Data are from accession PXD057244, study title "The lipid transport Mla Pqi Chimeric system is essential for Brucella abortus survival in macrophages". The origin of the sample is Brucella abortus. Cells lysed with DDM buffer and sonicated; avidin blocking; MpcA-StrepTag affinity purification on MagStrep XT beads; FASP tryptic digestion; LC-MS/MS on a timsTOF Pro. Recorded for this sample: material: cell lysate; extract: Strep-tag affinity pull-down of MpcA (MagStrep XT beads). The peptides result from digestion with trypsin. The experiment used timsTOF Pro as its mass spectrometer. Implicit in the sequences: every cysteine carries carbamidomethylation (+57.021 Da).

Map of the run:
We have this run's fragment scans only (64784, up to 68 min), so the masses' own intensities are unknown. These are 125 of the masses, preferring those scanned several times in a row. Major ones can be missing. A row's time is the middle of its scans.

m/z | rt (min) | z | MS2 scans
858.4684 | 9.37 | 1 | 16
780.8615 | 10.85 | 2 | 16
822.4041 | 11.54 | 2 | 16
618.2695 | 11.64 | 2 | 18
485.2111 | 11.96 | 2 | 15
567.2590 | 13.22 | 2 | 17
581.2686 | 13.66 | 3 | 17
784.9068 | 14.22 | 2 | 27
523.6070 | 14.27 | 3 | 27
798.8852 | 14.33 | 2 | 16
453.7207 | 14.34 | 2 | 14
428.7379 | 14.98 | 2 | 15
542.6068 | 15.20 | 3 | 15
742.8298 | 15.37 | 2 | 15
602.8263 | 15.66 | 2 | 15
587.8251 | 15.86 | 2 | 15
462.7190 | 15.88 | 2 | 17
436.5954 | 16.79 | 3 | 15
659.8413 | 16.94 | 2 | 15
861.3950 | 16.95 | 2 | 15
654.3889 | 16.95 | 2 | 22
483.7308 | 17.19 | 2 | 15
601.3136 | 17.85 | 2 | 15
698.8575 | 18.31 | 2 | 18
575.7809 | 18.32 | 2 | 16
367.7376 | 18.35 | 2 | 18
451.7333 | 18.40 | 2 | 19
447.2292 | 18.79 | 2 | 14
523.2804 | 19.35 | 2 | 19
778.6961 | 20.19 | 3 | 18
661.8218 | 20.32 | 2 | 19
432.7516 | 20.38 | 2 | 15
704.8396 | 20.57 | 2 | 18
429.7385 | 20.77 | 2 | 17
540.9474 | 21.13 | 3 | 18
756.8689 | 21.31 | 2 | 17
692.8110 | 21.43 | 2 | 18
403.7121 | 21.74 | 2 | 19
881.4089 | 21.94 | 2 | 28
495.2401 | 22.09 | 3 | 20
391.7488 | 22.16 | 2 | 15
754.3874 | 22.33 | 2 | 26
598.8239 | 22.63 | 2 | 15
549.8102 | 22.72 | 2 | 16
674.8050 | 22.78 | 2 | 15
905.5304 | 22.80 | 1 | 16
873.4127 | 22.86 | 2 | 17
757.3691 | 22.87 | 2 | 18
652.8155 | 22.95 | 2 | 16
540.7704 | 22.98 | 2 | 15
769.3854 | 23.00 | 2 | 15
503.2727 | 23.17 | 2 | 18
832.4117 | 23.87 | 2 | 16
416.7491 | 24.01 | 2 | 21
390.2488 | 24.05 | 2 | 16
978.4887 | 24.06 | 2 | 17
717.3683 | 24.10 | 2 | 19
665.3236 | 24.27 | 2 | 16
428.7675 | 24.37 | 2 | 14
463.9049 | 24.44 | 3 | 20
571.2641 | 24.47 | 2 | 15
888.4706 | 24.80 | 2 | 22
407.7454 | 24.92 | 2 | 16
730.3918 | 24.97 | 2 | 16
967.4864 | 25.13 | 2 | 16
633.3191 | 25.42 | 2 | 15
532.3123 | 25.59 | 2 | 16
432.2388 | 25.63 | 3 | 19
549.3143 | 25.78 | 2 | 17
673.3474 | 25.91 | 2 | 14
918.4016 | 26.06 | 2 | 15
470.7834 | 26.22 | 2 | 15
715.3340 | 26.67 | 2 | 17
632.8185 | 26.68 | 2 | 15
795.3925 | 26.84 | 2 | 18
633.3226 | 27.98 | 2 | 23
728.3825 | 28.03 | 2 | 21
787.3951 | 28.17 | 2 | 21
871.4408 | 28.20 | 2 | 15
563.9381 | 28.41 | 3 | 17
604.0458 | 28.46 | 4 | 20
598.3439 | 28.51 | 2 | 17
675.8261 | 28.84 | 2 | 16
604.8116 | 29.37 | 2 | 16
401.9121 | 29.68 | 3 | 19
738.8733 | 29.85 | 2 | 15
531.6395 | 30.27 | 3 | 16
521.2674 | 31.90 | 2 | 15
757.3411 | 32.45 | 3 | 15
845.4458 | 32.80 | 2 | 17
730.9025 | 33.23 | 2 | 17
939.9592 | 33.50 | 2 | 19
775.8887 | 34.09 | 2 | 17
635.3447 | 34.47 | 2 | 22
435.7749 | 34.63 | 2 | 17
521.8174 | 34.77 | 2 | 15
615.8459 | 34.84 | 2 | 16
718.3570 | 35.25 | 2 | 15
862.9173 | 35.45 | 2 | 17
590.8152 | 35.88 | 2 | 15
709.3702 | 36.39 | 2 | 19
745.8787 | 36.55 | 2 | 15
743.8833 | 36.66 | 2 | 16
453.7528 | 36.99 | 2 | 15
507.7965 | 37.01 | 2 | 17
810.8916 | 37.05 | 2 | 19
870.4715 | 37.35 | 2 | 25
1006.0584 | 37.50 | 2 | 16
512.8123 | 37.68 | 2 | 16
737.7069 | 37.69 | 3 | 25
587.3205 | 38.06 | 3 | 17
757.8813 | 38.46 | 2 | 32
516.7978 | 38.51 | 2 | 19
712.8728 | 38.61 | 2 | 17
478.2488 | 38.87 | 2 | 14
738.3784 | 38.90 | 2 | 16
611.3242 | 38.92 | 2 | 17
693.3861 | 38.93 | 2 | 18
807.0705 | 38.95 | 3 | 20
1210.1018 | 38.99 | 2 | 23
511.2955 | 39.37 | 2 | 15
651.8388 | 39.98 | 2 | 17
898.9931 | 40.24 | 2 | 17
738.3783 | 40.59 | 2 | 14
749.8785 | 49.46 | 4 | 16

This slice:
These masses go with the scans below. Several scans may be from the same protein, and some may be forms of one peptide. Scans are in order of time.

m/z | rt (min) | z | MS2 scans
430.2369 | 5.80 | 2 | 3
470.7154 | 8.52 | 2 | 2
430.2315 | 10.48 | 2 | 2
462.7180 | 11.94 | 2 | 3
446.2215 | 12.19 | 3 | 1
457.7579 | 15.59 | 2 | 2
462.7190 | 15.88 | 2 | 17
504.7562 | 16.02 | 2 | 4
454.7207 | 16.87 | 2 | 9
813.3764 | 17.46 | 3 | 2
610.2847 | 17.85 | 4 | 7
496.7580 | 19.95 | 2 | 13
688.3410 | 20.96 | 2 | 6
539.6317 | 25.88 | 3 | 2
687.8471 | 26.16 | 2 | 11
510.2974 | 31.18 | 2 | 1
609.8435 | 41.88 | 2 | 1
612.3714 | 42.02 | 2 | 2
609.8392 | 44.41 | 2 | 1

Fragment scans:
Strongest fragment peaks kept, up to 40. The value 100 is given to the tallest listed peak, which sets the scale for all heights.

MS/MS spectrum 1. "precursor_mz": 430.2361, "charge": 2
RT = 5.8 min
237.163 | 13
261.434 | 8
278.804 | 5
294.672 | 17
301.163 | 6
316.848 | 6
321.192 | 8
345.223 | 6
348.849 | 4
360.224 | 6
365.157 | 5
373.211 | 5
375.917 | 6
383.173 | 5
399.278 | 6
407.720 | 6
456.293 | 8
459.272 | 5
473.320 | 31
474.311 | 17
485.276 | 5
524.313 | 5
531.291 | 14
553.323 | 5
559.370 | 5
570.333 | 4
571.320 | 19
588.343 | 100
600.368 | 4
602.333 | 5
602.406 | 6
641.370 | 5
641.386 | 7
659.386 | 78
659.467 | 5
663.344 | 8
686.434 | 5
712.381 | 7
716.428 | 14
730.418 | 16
Suggested sequence: EAAN[Deamidated]GRLK
Match confidence: probable, 95%
Alternatives: none
Protein: Glyceraldehyde-3-phosphate dehydrogenase (gap, Q57BF2)
Matched peaks:
y5	588.343
y6	659.386
y4	473.320
y5-NH3	571.320
y5 2+	294.672
y7	730.418
y4 2+	237.163
y4-NH3	456.293
y3-NH3	399.278

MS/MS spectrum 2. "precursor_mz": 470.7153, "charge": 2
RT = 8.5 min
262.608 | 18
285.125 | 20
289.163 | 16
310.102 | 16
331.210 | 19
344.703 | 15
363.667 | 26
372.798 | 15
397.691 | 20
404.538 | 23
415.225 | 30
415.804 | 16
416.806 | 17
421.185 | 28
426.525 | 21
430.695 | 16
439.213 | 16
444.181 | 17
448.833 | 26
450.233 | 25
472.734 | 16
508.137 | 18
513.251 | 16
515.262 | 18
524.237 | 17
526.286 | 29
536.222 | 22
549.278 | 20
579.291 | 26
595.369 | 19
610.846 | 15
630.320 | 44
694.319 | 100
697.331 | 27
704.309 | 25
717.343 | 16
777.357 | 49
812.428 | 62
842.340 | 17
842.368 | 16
Suggested sequence: VM[Oxidation]DGTM[Oxidation]VR
Match confidence: probable, 90%
Alternatives: none
Protein: Glyceraldehyde-3-phosphate dehydrogenase (gap, Q57BF2)
Matched peaks:
y6	694.319
y7-CH4SO	777.357
y6-CH4SO	630.320
y7 2+	421.185
y5	579.291

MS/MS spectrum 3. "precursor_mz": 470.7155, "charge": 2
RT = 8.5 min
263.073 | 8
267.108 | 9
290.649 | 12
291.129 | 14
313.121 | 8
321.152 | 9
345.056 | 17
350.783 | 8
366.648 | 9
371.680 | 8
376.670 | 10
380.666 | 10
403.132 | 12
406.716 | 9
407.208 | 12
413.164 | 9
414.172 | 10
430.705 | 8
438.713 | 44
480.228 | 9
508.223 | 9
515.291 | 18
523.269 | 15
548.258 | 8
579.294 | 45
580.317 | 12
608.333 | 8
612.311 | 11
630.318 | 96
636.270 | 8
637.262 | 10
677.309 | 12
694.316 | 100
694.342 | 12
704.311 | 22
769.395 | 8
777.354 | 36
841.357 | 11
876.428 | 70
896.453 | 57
Suggested sequence: VM[Oxidation]DGTM[Oxidation]VR
Match confidence: probable, 90%
Alternatives: none
Protein: Glyceraldehyde-3-phosphate dehydrogenase (gap, Q57BF2)
Matched peaks:
y6	694.316
y6-CH4SO	630.318
y5	579.294
precursor-CH4SO 2+	438.713
y7-CH4SO	777.354
y5-CH4SO	515.291
y7	841.357

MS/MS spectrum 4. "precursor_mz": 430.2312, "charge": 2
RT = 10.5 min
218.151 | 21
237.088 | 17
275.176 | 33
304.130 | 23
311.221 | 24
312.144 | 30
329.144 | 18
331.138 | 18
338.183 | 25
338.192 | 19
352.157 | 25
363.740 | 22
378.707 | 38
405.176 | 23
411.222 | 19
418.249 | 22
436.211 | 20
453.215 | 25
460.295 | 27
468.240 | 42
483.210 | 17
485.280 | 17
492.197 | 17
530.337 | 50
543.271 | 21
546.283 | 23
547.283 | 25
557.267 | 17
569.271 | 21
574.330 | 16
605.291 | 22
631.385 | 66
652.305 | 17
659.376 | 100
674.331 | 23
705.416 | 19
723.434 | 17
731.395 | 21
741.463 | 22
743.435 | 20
Suggested sequence: no peptide assigned

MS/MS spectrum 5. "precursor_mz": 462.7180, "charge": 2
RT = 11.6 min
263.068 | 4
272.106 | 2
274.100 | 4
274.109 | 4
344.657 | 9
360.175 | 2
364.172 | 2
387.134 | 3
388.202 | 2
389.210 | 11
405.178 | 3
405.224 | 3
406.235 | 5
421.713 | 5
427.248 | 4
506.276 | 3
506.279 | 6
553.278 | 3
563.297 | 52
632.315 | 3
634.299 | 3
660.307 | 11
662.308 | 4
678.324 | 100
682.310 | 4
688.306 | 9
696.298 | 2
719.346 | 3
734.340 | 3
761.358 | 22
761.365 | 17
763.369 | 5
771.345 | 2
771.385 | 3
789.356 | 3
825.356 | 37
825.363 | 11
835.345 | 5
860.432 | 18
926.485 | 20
Relative to scan 3, the neutral mass is about 16.00 Da lighter. Moved by the same mass: scan 3's y5 to 563.297, y6 to 678.324, y7 to 825.356.
Suggested sequence: VM[Oxidation]DGTMVR
Match confidence: secure, 99%
Alternatives: none
Protein: Glyceraldehyde-3-phosphate dehydrogenase (gap, Q57BF2)
Matched peaks:
y6	678.324
y5	563.297
y7	825.356
y7-CH4SO	761.358
y6-H2O	660.307
M[Oxidation]D internal	263.068
y4	506.276
y3	405.224
y3-NH3	388.202

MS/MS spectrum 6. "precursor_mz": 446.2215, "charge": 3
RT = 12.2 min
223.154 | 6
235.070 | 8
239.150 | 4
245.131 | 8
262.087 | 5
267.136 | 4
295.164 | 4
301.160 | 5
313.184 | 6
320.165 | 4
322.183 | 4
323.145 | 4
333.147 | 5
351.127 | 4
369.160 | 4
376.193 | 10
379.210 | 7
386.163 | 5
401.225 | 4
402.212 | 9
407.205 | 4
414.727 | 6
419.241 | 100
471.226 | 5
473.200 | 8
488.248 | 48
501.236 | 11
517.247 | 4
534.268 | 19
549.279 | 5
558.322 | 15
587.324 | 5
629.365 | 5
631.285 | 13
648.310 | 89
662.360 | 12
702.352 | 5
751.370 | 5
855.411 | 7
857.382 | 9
Suggested sequence: no reliable match

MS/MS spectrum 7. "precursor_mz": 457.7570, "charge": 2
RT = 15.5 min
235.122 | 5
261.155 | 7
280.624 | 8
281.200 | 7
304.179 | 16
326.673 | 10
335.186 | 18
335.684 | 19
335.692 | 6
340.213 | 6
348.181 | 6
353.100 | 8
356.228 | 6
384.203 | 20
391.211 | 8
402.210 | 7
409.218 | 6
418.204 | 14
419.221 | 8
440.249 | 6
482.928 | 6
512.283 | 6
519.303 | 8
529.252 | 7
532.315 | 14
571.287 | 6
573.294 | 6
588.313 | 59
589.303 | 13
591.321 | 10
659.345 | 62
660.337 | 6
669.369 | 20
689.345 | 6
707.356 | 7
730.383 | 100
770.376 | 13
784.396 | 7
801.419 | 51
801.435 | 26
Suggested sequence: IAAAGLQDR
Match confidence: secure, 99%
Alternatives: none
Protein: LpcC, lipopolysaccharide core biosynthesis mannosyltransferase (lpcC, Q57C10)
Matched peaks:
y7	730.383
y6	659.345
y5	588.313
y8	801.419
y3	418.204
y8-NH3	784.396
y5-NH3	571.287

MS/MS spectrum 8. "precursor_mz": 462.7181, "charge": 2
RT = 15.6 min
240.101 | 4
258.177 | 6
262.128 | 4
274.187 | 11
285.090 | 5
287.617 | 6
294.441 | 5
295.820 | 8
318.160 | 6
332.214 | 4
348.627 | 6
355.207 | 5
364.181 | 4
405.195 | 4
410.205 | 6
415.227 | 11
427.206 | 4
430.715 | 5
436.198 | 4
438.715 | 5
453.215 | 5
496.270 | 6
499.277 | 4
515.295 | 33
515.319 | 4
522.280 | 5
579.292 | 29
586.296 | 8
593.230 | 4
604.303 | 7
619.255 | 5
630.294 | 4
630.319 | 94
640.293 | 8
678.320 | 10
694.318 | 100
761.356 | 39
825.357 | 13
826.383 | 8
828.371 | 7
Relative to scan 3, this peptide measures about 15.99 Da lighter. The peaks in common include that scan's y5 and y6. Moved by the same mass: that scan's y7 to 825.357.
Suggested sequence: VMDGTM[Oxidation]VR
Match confidence: secure, 99%
Alternatives: none
Protein: Glyceraldehyde-3-phosphate dehydrogenase (gap, Q57BF2)
Matched peaks:
y6	694.318
y6-CH4SO	630.319
y7-CH4SO	761.356
y5-CH4SO	515.295
y5	579.292
y7	825.357
y2	274.187
precursor-CH4SO 2+	430.715

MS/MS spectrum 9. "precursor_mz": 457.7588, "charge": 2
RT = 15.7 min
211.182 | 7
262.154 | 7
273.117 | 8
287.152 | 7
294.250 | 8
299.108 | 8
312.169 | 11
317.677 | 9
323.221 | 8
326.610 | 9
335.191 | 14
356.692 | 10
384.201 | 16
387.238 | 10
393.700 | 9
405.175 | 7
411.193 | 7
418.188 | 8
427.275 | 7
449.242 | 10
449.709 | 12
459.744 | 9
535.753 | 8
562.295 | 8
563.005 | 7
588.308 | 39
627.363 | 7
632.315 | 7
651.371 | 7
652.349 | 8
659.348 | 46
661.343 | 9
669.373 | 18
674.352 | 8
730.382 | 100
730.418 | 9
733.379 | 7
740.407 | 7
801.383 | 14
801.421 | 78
The same precursor as scan 7 and at about the same time. The peaks in common include scan 7's y5, y6, y7 and y8.
Suggested sequence: IAAAGLQDR
Match confidence: secure, 99%
Alternatives: none
Protein: LpcC, lipopolysaccharide core biosynthesis mannosyltransferase (lpcC, Q57C10)
Matched peaks:
y7	730.382
y8	801.421
y6	659.348
y5	588.308
y7-H2O 2+	356.692
precursor-NH3 2+	449.242
y2-NH3	273.117

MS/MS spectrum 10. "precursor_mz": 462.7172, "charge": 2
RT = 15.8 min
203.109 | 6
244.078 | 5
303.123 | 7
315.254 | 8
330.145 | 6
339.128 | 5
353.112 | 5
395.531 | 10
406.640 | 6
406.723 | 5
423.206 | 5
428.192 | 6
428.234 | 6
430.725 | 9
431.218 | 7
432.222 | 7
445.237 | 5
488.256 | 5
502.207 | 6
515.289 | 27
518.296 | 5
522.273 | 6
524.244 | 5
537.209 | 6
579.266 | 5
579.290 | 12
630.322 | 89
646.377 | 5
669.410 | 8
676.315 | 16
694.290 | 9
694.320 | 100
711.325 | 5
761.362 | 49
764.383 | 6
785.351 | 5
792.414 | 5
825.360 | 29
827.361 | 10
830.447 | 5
Same precursor as scan 8 and at about the same time. Shared peaks include that scan's y5, y6 and y7.
Suggested sequence: VMDGTM[Oxidation]VR
Match confidence: secure, 99%
Alternatives: none
Protein: Glyceraldehyde-3-phosphate dehydrogenase (gap, Q57BF2)
Matched peaks:
y6	694.320
y6-CH4SO	630.322
y7-CH4SO	761.362
y7	825.360
y6-H2O	676.315
y5	579.290
y4	522.273

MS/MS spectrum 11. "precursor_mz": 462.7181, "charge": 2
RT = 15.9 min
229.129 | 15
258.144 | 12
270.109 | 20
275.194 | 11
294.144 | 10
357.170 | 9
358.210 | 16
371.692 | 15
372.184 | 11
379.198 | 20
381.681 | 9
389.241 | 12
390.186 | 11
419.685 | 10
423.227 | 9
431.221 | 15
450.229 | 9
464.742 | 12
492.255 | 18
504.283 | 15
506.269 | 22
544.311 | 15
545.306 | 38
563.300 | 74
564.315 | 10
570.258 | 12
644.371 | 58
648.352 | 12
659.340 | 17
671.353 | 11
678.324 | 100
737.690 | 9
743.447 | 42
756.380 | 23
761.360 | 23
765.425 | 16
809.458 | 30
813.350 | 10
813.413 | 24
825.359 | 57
Same precursor as scan 5, but 4 min later. Recurring here: scan 5's y4, y5, y6 and y7.
Suggested sequence: VM[Oxidation]DGTMVR
Match confidence: secure, 99%
Alternatives: none
Protein: Glyceraldehyde-3-phosphate dehydrogenase (gap, Q57BF2)
Matched peaks:
y6	678.324
y5	563.300
y7	825.359
y7-CH4SO	761.360
y4	506.269

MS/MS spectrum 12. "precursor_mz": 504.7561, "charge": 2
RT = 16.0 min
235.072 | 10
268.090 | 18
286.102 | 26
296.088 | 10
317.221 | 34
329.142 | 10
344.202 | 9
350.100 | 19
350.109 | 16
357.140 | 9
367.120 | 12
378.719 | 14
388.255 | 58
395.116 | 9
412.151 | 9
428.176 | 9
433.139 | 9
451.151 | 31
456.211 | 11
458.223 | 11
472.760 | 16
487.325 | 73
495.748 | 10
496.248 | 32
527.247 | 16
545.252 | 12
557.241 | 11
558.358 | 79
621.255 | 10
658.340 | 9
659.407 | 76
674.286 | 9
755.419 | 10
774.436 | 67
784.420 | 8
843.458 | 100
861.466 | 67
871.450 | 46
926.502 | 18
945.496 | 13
Suggested sequence: M[Oxidation]SDTAVALGK
Match confidence: secure, 99%
Alternatives: none
Protein: Glyceraldehyde-3-phosphate dehydrogenase (gap, Q57BF2)
Matched peaks:
y9-H2O	843.458
y6	558.358
y7	659.407
y5	487.325
y8	774.436
y9	861.466
y4	388.255
y3	317.221
precursor-NH3 2+	496.248
b4	451.151
b3-CH4SO	286.102
b3	350.100
y8-H2O 2+	378.719
precursor-H2O 2+	495.748
b6	621.255
b2	235.072
b4-H2O	433.139
b7-H2O	674.286

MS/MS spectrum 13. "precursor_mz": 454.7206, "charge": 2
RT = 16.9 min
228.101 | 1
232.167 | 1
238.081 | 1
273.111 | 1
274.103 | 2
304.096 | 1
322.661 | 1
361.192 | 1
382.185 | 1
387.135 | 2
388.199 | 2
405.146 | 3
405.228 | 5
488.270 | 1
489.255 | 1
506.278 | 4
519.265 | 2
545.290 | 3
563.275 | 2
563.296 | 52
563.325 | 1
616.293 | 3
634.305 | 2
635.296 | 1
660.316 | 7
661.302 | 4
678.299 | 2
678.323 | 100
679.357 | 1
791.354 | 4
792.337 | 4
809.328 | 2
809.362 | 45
Relative to scan 10, the neutral mass is about 15.99 Da lighter. Moved by the same mass: that scan's y4 to 506.278, y5 to 563.296, y6 to 678.323, y7 to 809.362.
Suggested sequence: VMDGTMVR
Match confidence: secure, 99%
Alternatives: none
Protein: Glyceraldehyde-3-phosphate dehydrogenase (gap, Q57BF2)
Matched peaks:
y6	678.323
y5	563.296
y7	809.362
y6-H2O	660.316
y3	405.228
y7-NH3	792.337
y7-H2O	791.354
y4	506.278
y6-NH3	661.302
y5-H2O	545.290
MDGT internal	405.146
y3-NH3	388.199
DGT internal	274.103
MDG internal	304.096

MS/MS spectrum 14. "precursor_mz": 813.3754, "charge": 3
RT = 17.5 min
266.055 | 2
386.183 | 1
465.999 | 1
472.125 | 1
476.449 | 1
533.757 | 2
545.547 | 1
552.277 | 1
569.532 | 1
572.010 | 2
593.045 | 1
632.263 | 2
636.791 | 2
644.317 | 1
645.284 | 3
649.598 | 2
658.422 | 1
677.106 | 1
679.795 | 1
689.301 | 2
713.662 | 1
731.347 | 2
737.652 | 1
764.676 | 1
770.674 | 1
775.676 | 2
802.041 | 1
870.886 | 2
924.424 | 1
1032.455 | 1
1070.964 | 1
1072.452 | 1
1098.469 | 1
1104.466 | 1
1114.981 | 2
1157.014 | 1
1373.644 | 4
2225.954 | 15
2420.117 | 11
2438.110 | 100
Suggested sequence: LVSHDFNHDSHSSVFHTDQTK
Match confidence: uncertain, 60%
Alternatives: none
Protein: Glyceraldehyde-3-phosphate dehydrogenase (gap, Q57BF2), if the peptide is right
Matched peaks:
precursor	2438.110
y19	2225.954
y12	1373.644
b11 2+	645.284
y20 3+	775.676
b5	552.277
y19-H2O 2+	1104.466
b12-H2O 2+	679.795

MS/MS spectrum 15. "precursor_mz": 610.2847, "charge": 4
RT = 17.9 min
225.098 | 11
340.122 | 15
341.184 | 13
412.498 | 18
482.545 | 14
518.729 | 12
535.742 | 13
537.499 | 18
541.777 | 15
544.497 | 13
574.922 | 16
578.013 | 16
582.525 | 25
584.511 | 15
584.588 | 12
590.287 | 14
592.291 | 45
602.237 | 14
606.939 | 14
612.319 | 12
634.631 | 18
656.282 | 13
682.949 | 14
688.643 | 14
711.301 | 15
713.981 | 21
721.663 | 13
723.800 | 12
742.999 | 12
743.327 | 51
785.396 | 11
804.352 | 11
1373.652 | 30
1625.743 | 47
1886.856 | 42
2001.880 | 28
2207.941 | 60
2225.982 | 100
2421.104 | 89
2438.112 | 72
Suggested sequence: LVSHDFNHDSHSSVFHTDQTK
Match confidence: probable, 90%
Alternatives: none
Protein: Glyceraldehyde-3-phosphate dehydrogenase (gap, Q57BF2)
Matched peaks:
y19	2225.982
y14	1625.743
y16	1886.856
y12	1373.652
y17	2001.880

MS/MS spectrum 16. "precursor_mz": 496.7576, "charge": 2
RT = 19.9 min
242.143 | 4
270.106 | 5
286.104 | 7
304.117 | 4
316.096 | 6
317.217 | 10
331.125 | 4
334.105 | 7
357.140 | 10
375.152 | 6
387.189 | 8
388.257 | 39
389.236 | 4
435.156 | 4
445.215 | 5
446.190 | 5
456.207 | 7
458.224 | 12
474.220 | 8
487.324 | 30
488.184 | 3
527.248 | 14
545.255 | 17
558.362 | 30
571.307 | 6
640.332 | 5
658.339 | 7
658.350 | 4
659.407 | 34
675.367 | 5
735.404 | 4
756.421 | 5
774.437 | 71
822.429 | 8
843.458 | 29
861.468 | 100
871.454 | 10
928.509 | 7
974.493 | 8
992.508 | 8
Against scan 12, the neutral mass is about 16.00 Da lighter. Recurring here: that scan's y3, y4, y5, y6, y7, y8 and y9. Shifted by that mass: scan 12's b3 to 334.105, b4 to 435.156.
Suggested sequence: MSDTAVALGK
Match confidence: secure, 99%
Alternatives: none
Protein: Glyceraldehyde-3-phosphate dehydrogenase (gap, Q57BF2)
Matched peaks:
y9	861.468
y8	774.437
y4	388.257
y7	659.407
y5	487.324
y6	558.362
y9-H2O	843.458
y3	317.217
precursor	992.508
DTAV internal	387.189
SDT-H2O internal	286.104
b3	334.105
b3-H2O	316.096
SDTA internal	375.152
y8-H2O	756.421
SDT internal	304.117
b4	435.156
b5-H2O	488.184

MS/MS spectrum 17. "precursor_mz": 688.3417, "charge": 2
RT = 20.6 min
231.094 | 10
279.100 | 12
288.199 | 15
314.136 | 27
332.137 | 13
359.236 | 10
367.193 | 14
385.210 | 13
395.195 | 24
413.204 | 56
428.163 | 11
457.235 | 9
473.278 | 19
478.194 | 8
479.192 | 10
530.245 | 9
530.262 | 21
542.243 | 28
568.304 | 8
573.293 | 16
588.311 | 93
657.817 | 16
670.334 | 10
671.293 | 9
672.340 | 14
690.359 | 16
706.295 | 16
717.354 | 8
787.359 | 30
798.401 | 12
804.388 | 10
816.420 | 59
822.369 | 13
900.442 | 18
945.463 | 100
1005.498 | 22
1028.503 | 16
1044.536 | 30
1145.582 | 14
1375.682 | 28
Suggested sequence: ETTVEEVN[Deamidated]NAIR
Match confidence: probable, 85%
Alternatives: ETTVEEVNN[Deamidated]AIR - outside chance, 10%
Protein: Glyceraldehyde-3-phosphate dehydrogenase (gap, Q57BF2)
Matched peaks, assuming the first:
y8	945.463
y5	588.311
y7	816.420
b4-H2O	413.204
y9	1044.536
b5-H2O	542.243
b3-H2O	314.136
y4	473.278
y10 2+	573.293
y2	288.199
y10	1145.582
y7-H2O	798.401
b2	231.094
y3	359.236
b6-H2O	671.293

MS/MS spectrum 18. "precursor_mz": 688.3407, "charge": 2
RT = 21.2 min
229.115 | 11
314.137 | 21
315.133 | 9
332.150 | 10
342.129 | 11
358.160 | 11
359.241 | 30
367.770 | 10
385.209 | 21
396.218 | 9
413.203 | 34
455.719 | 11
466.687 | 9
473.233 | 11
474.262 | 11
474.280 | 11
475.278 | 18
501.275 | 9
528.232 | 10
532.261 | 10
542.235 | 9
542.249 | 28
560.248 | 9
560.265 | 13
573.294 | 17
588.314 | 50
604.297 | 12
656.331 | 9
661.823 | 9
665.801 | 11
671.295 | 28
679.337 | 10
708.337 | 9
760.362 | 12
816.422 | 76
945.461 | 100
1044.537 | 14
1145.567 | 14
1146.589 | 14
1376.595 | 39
The same precursor as scan 17. A modification may sit on another residue here, which would move the fragments between the two sites. Recurring here: scan 17's y3, y5, y7, y8, y9, y10 and y10 2+.
Suggested sequence: ETTVEEVNN[Deamidated]AIR
Match confidence: probable, 95%
Alternatives: none
Protein: Glyceraldehyde-3-phosphate dehydrogenase (gap, Q57BF2)
Matched peaks:
y8	945.461
y7	816.422
y5	588.314
b4-H2O	413.203
y3	359.241
b5-H2O	542.249
b6-H2O	671.295
b3-H2O	314.137
y10 2+	573.294
y10	1145.567
y9	1044.537
VEE internal	358.160
y8 2+	473.233
y4	474.262
precursor-H2O 2+	679.337
b3	332.150
a5	532.261
b5	560.248

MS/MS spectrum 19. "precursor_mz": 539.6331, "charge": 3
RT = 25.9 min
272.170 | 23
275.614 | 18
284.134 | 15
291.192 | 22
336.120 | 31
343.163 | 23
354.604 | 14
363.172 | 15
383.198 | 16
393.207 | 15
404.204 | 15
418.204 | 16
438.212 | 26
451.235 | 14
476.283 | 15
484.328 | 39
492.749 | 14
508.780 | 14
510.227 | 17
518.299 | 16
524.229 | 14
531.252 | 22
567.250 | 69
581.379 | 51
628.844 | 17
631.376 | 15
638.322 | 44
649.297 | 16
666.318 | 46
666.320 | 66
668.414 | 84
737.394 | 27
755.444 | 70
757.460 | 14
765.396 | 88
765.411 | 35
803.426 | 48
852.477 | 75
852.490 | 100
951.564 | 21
Suggested sequence: none found

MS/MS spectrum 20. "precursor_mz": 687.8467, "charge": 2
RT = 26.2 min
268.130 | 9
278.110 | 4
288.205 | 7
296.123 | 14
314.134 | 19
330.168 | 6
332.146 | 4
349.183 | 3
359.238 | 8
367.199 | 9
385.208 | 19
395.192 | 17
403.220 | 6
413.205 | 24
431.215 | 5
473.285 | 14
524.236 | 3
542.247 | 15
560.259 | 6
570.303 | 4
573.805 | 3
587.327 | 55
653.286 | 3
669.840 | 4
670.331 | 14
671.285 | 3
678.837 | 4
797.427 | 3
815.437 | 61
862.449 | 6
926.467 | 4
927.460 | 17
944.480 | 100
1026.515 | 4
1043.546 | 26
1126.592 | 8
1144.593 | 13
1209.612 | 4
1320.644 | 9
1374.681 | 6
Compared with scan 18, the neutral mass is about 0.99 Da lighter. Recurring here: that scan's b3, b5 and y3. Moved by the same mass: that scan's y4 to 473.285, y5 to 587.327, y7 to 815.437, y8 to 944.480, y9 to 1043.546.
Suggested sequence: ETTVEEVNNAIR
Match confidence: secure, 99%
Alternatives: none
Protein: Glyceraldehyde-3-phosphate dehydrogenase (gap, Q57BF2)
Matched peaks:
y8	944.480
y7	815.437
y5	587.327
y9	1043.546
b4-H2O	413.205
b3-H2O	314.134
y8-NH3	927.460
b5-H2O	542.247
y4	473.285
y10	1144.593
y10-H2O	1126.592
y3	359.238
y2	288.205
b5	560.259
TVE internal	330.168
precursor	1374.681
a4	403.220
b4	431.215
b3	332.146
y5-NH3	570.303
y9-NH3	1026.515
precursor-H2O 2+	678.837
y8-H2O	926.467
y7-H2O	797.427
b6-H2O	671.285

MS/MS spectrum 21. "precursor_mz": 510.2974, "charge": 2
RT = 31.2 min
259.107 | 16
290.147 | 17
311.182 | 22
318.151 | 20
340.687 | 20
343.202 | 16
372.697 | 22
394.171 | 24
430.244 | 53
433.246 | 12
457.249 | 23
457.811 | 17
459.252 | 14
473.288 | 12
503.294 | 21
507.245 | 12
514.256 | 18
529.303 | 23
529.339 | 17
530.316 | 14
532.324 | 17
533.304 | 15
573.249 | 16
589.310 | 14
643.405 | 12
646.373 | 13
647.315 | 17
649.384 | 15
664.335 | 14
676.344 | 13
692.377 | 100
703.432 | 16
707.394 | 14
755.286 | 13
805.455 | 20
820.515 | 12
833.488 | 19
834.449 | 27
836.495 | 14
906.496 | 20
Suggested sequence: LTLYVAPSR
Match confidence: secure, 99%
Alternatives: none
Protein: LpcC, lipopolysaccharide core biosynthesis mannosyltransferase (lpcC, Q57C10)
Matched peaks:
y6	692.377
y4	430.244
y5	529.303
y7	805.455
y8	906.496

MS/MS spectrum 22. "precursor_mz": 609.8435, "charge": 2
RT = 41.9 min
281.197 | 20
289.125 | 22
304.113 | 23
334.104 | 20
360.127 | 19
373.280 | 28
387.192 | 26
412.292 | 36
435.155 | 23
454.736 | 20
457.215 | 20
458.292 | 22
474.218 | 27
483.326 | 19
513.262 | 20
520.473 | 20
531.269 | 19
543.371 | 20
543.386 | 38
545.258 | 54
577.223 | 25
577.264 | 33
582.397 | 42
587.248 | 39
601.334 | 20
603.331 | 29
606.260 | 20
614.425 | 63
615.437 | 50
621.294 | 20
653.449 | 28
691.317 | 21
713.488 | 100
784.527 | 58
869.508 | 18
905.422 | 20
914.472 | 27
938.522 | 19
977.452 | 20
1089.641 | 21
Compared with scan 16, this peptide measures about 226.17 Da heavier. The peaks in common include scan 16's b3 and b4. Moved by the same mass: scan 16's y3 to 543.386 (y5 here), y4 to 614.425 (y6 here), y5 to 713.488 (y7 here), y6 to 784.527 (y8 here).
Suggested sequence: MSDTAVALGKLI
Match confidence: secure, 99%
Alternatives: none
Protein: Glyceraldehyde-3-phosphate dehydrogenase (gap, Q57BF2)
Matched peaks:
y7	713.488
y6	614.425
y8	784.527
b6-H2O	587.248
y5	543.386
y4-H2O	412.292
y3	373.280
SDT internal	304.113
b4	435.155
precursor-NH3 2+	601.334
b3	334.104

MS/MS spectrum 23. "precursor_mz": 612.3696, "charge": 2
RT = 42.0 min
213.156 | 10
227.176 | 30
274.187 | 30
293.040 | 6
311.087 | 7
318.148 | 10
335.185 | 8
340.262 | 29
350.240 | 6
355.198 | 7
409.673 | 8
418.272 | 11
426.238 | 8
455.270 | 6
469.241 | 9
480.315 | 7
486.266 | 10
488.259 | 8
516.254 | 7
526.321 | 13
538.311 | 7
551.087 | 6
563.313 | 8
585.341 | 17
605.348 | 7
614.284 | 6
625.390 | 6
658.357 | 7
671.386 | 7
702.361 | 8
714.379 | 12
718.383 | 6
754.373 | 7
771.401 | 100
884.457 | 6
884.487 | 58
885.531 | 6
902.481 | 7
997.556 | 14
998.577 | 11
Suggested sequence: ILILGEVPDVR
Match confidence: secure, 99%
Alternatives: none
Protein: LpcC, lipopolysaccharide core biosynthesis mannosyltransferase (lpcC, Q57C10)
Matched peaks:
y7	771.401
y8	884.487
y2	274.187
b2	227.176
b3	340.262
y5	585.341
y9	997.556
y6	714.379
y4	486.266
y4-NH3	469.241
y7-NH3	754.373

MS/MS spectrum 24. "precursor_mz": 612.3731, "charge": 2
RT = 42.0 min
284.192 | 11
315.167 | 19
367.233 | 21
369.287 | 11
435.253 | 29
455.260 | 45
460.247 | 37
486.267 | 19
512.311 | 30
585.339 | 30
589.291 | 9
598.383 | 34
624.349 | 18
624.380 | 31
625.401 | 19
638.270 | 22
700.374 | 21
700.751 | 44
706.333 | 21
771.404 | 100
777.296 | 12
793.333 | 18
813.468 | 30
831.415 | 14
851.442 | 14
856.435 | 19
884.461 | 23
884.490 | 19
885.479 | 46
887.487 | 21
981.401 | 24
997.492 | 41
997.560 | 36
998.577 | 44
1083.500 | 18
The same precursor as scan 23 and at about the same time. The peaks in common include scan 23's y4, y5, y7 and y8.
Suggested sequence: ILILGEVPDVR
Match confidence: secure, 99%
Alternatives: none
Protein: LpcC, lipopolysaccharide core biosynthesis mannosyltransferase (lpcC, Q57C10)
Matched peaks:
y7	771.404
y5	585.339
y4	486.267
y8	884.490

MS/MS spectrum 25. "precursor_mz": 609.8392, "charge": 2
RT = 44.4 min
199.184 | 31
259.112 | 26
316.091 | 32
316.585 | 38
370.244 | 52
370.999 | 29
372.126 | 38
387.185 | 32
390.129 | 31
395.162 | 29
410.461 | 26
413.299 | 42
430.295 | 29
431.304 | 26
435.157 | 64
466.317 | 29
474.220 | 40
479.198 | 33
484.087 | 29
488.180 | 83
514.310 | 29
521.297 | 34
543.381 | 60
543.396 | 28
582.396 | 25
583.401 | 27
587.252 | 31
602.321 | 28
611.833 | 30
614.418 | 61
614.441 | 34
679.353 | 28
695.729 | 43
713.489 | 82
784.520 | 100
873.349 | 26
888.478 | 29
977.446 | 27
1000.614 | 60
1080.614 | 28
The same precursor as scan 22, but 3 min later. The peaks in common include scan 22's b4, y5, y6, y7 and y8.
Suggested sequence: MSDTAVALGKLI
Match confidence: secure, 99%
Alternatives: none
Protein: Glyceraldehyde-3-phosphate dehydrogenase (gap, Q57BF2)
Matched peaks:
y8	784.520
b5-H2O	488.180
y7	713.489
b4	435.157
y6	614.418
y5	543.381
y10	1000.614
ALGK internal	370.244
b3-H2O	316.091
DTAV internal	387.185
b6-H2O	587.252
y4	430.295

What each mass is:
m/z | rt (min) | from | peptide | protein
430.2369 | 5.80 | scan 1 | EAAN[Deamidated]GRLK | gap
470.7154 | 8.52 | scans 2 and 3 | VM[Oxidation]DGTM[Oxidation]VR | gap
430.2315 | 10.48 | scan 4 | unlabelled | -
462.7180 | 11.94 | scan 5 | VM[Oxidation]DGTMVR | gap
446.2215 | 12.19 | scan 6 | unlabelled | -
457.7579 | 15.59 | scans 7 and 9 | IAAAGLQDR | lpcC
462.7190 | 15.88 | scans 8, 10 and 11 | VMDGTM[Oxidation]VR | gap
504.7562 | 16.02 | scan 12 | M[Oxidation]SDTAVALGK | gap
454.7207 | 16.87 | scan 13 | VMDGTMVR | gap
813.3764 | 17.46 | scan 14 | LVSHDFNHDSHSSVFHTDQTK (uncertain) | gap, if the peptide is right
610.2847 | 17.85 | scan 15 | LVSHDFNHDSHSSVFHTDQTK | gap
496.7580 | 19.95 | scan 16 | MSDTAVALGK | gap
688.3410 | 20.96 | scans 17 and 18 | ETTVEEVNN[Deamidated]AIR | gap
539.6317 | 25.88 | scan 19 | unlabelled | -
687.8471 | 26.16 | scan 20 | ETTVEEVNNAIR | gap
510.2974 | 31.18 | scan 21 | LTLYVAPSR | lpcC
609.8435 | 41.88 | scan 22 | MSDTAVALGKLI | gap
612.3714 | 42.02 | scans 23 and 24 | ILILGEVPDVR | lpcC
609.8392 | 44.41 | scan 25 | MSDTAVALGKLI | gap

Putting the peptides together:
- Scans 1, 2, 3, 5, 8, 10, 11, 12, 13, 15, 16, 17, 18, 20, 22 and 25: 6 peptides of Glyceraldehyde-3-phosphate dehydrogenase (gap, Q57BF2). These scans cover residues 252-271, 281-309 and 324-335 of its 335 residues. Scan 14 may belong here too.
- Scans 7, 9, 21, 23 and 24: 3 peptides of LpcC, lipopolysaccharide core biosynthesis mannosyltransferase (lpcC, Q57C10). These scans cover residues 226-245 and 251-259 of its 354 residues.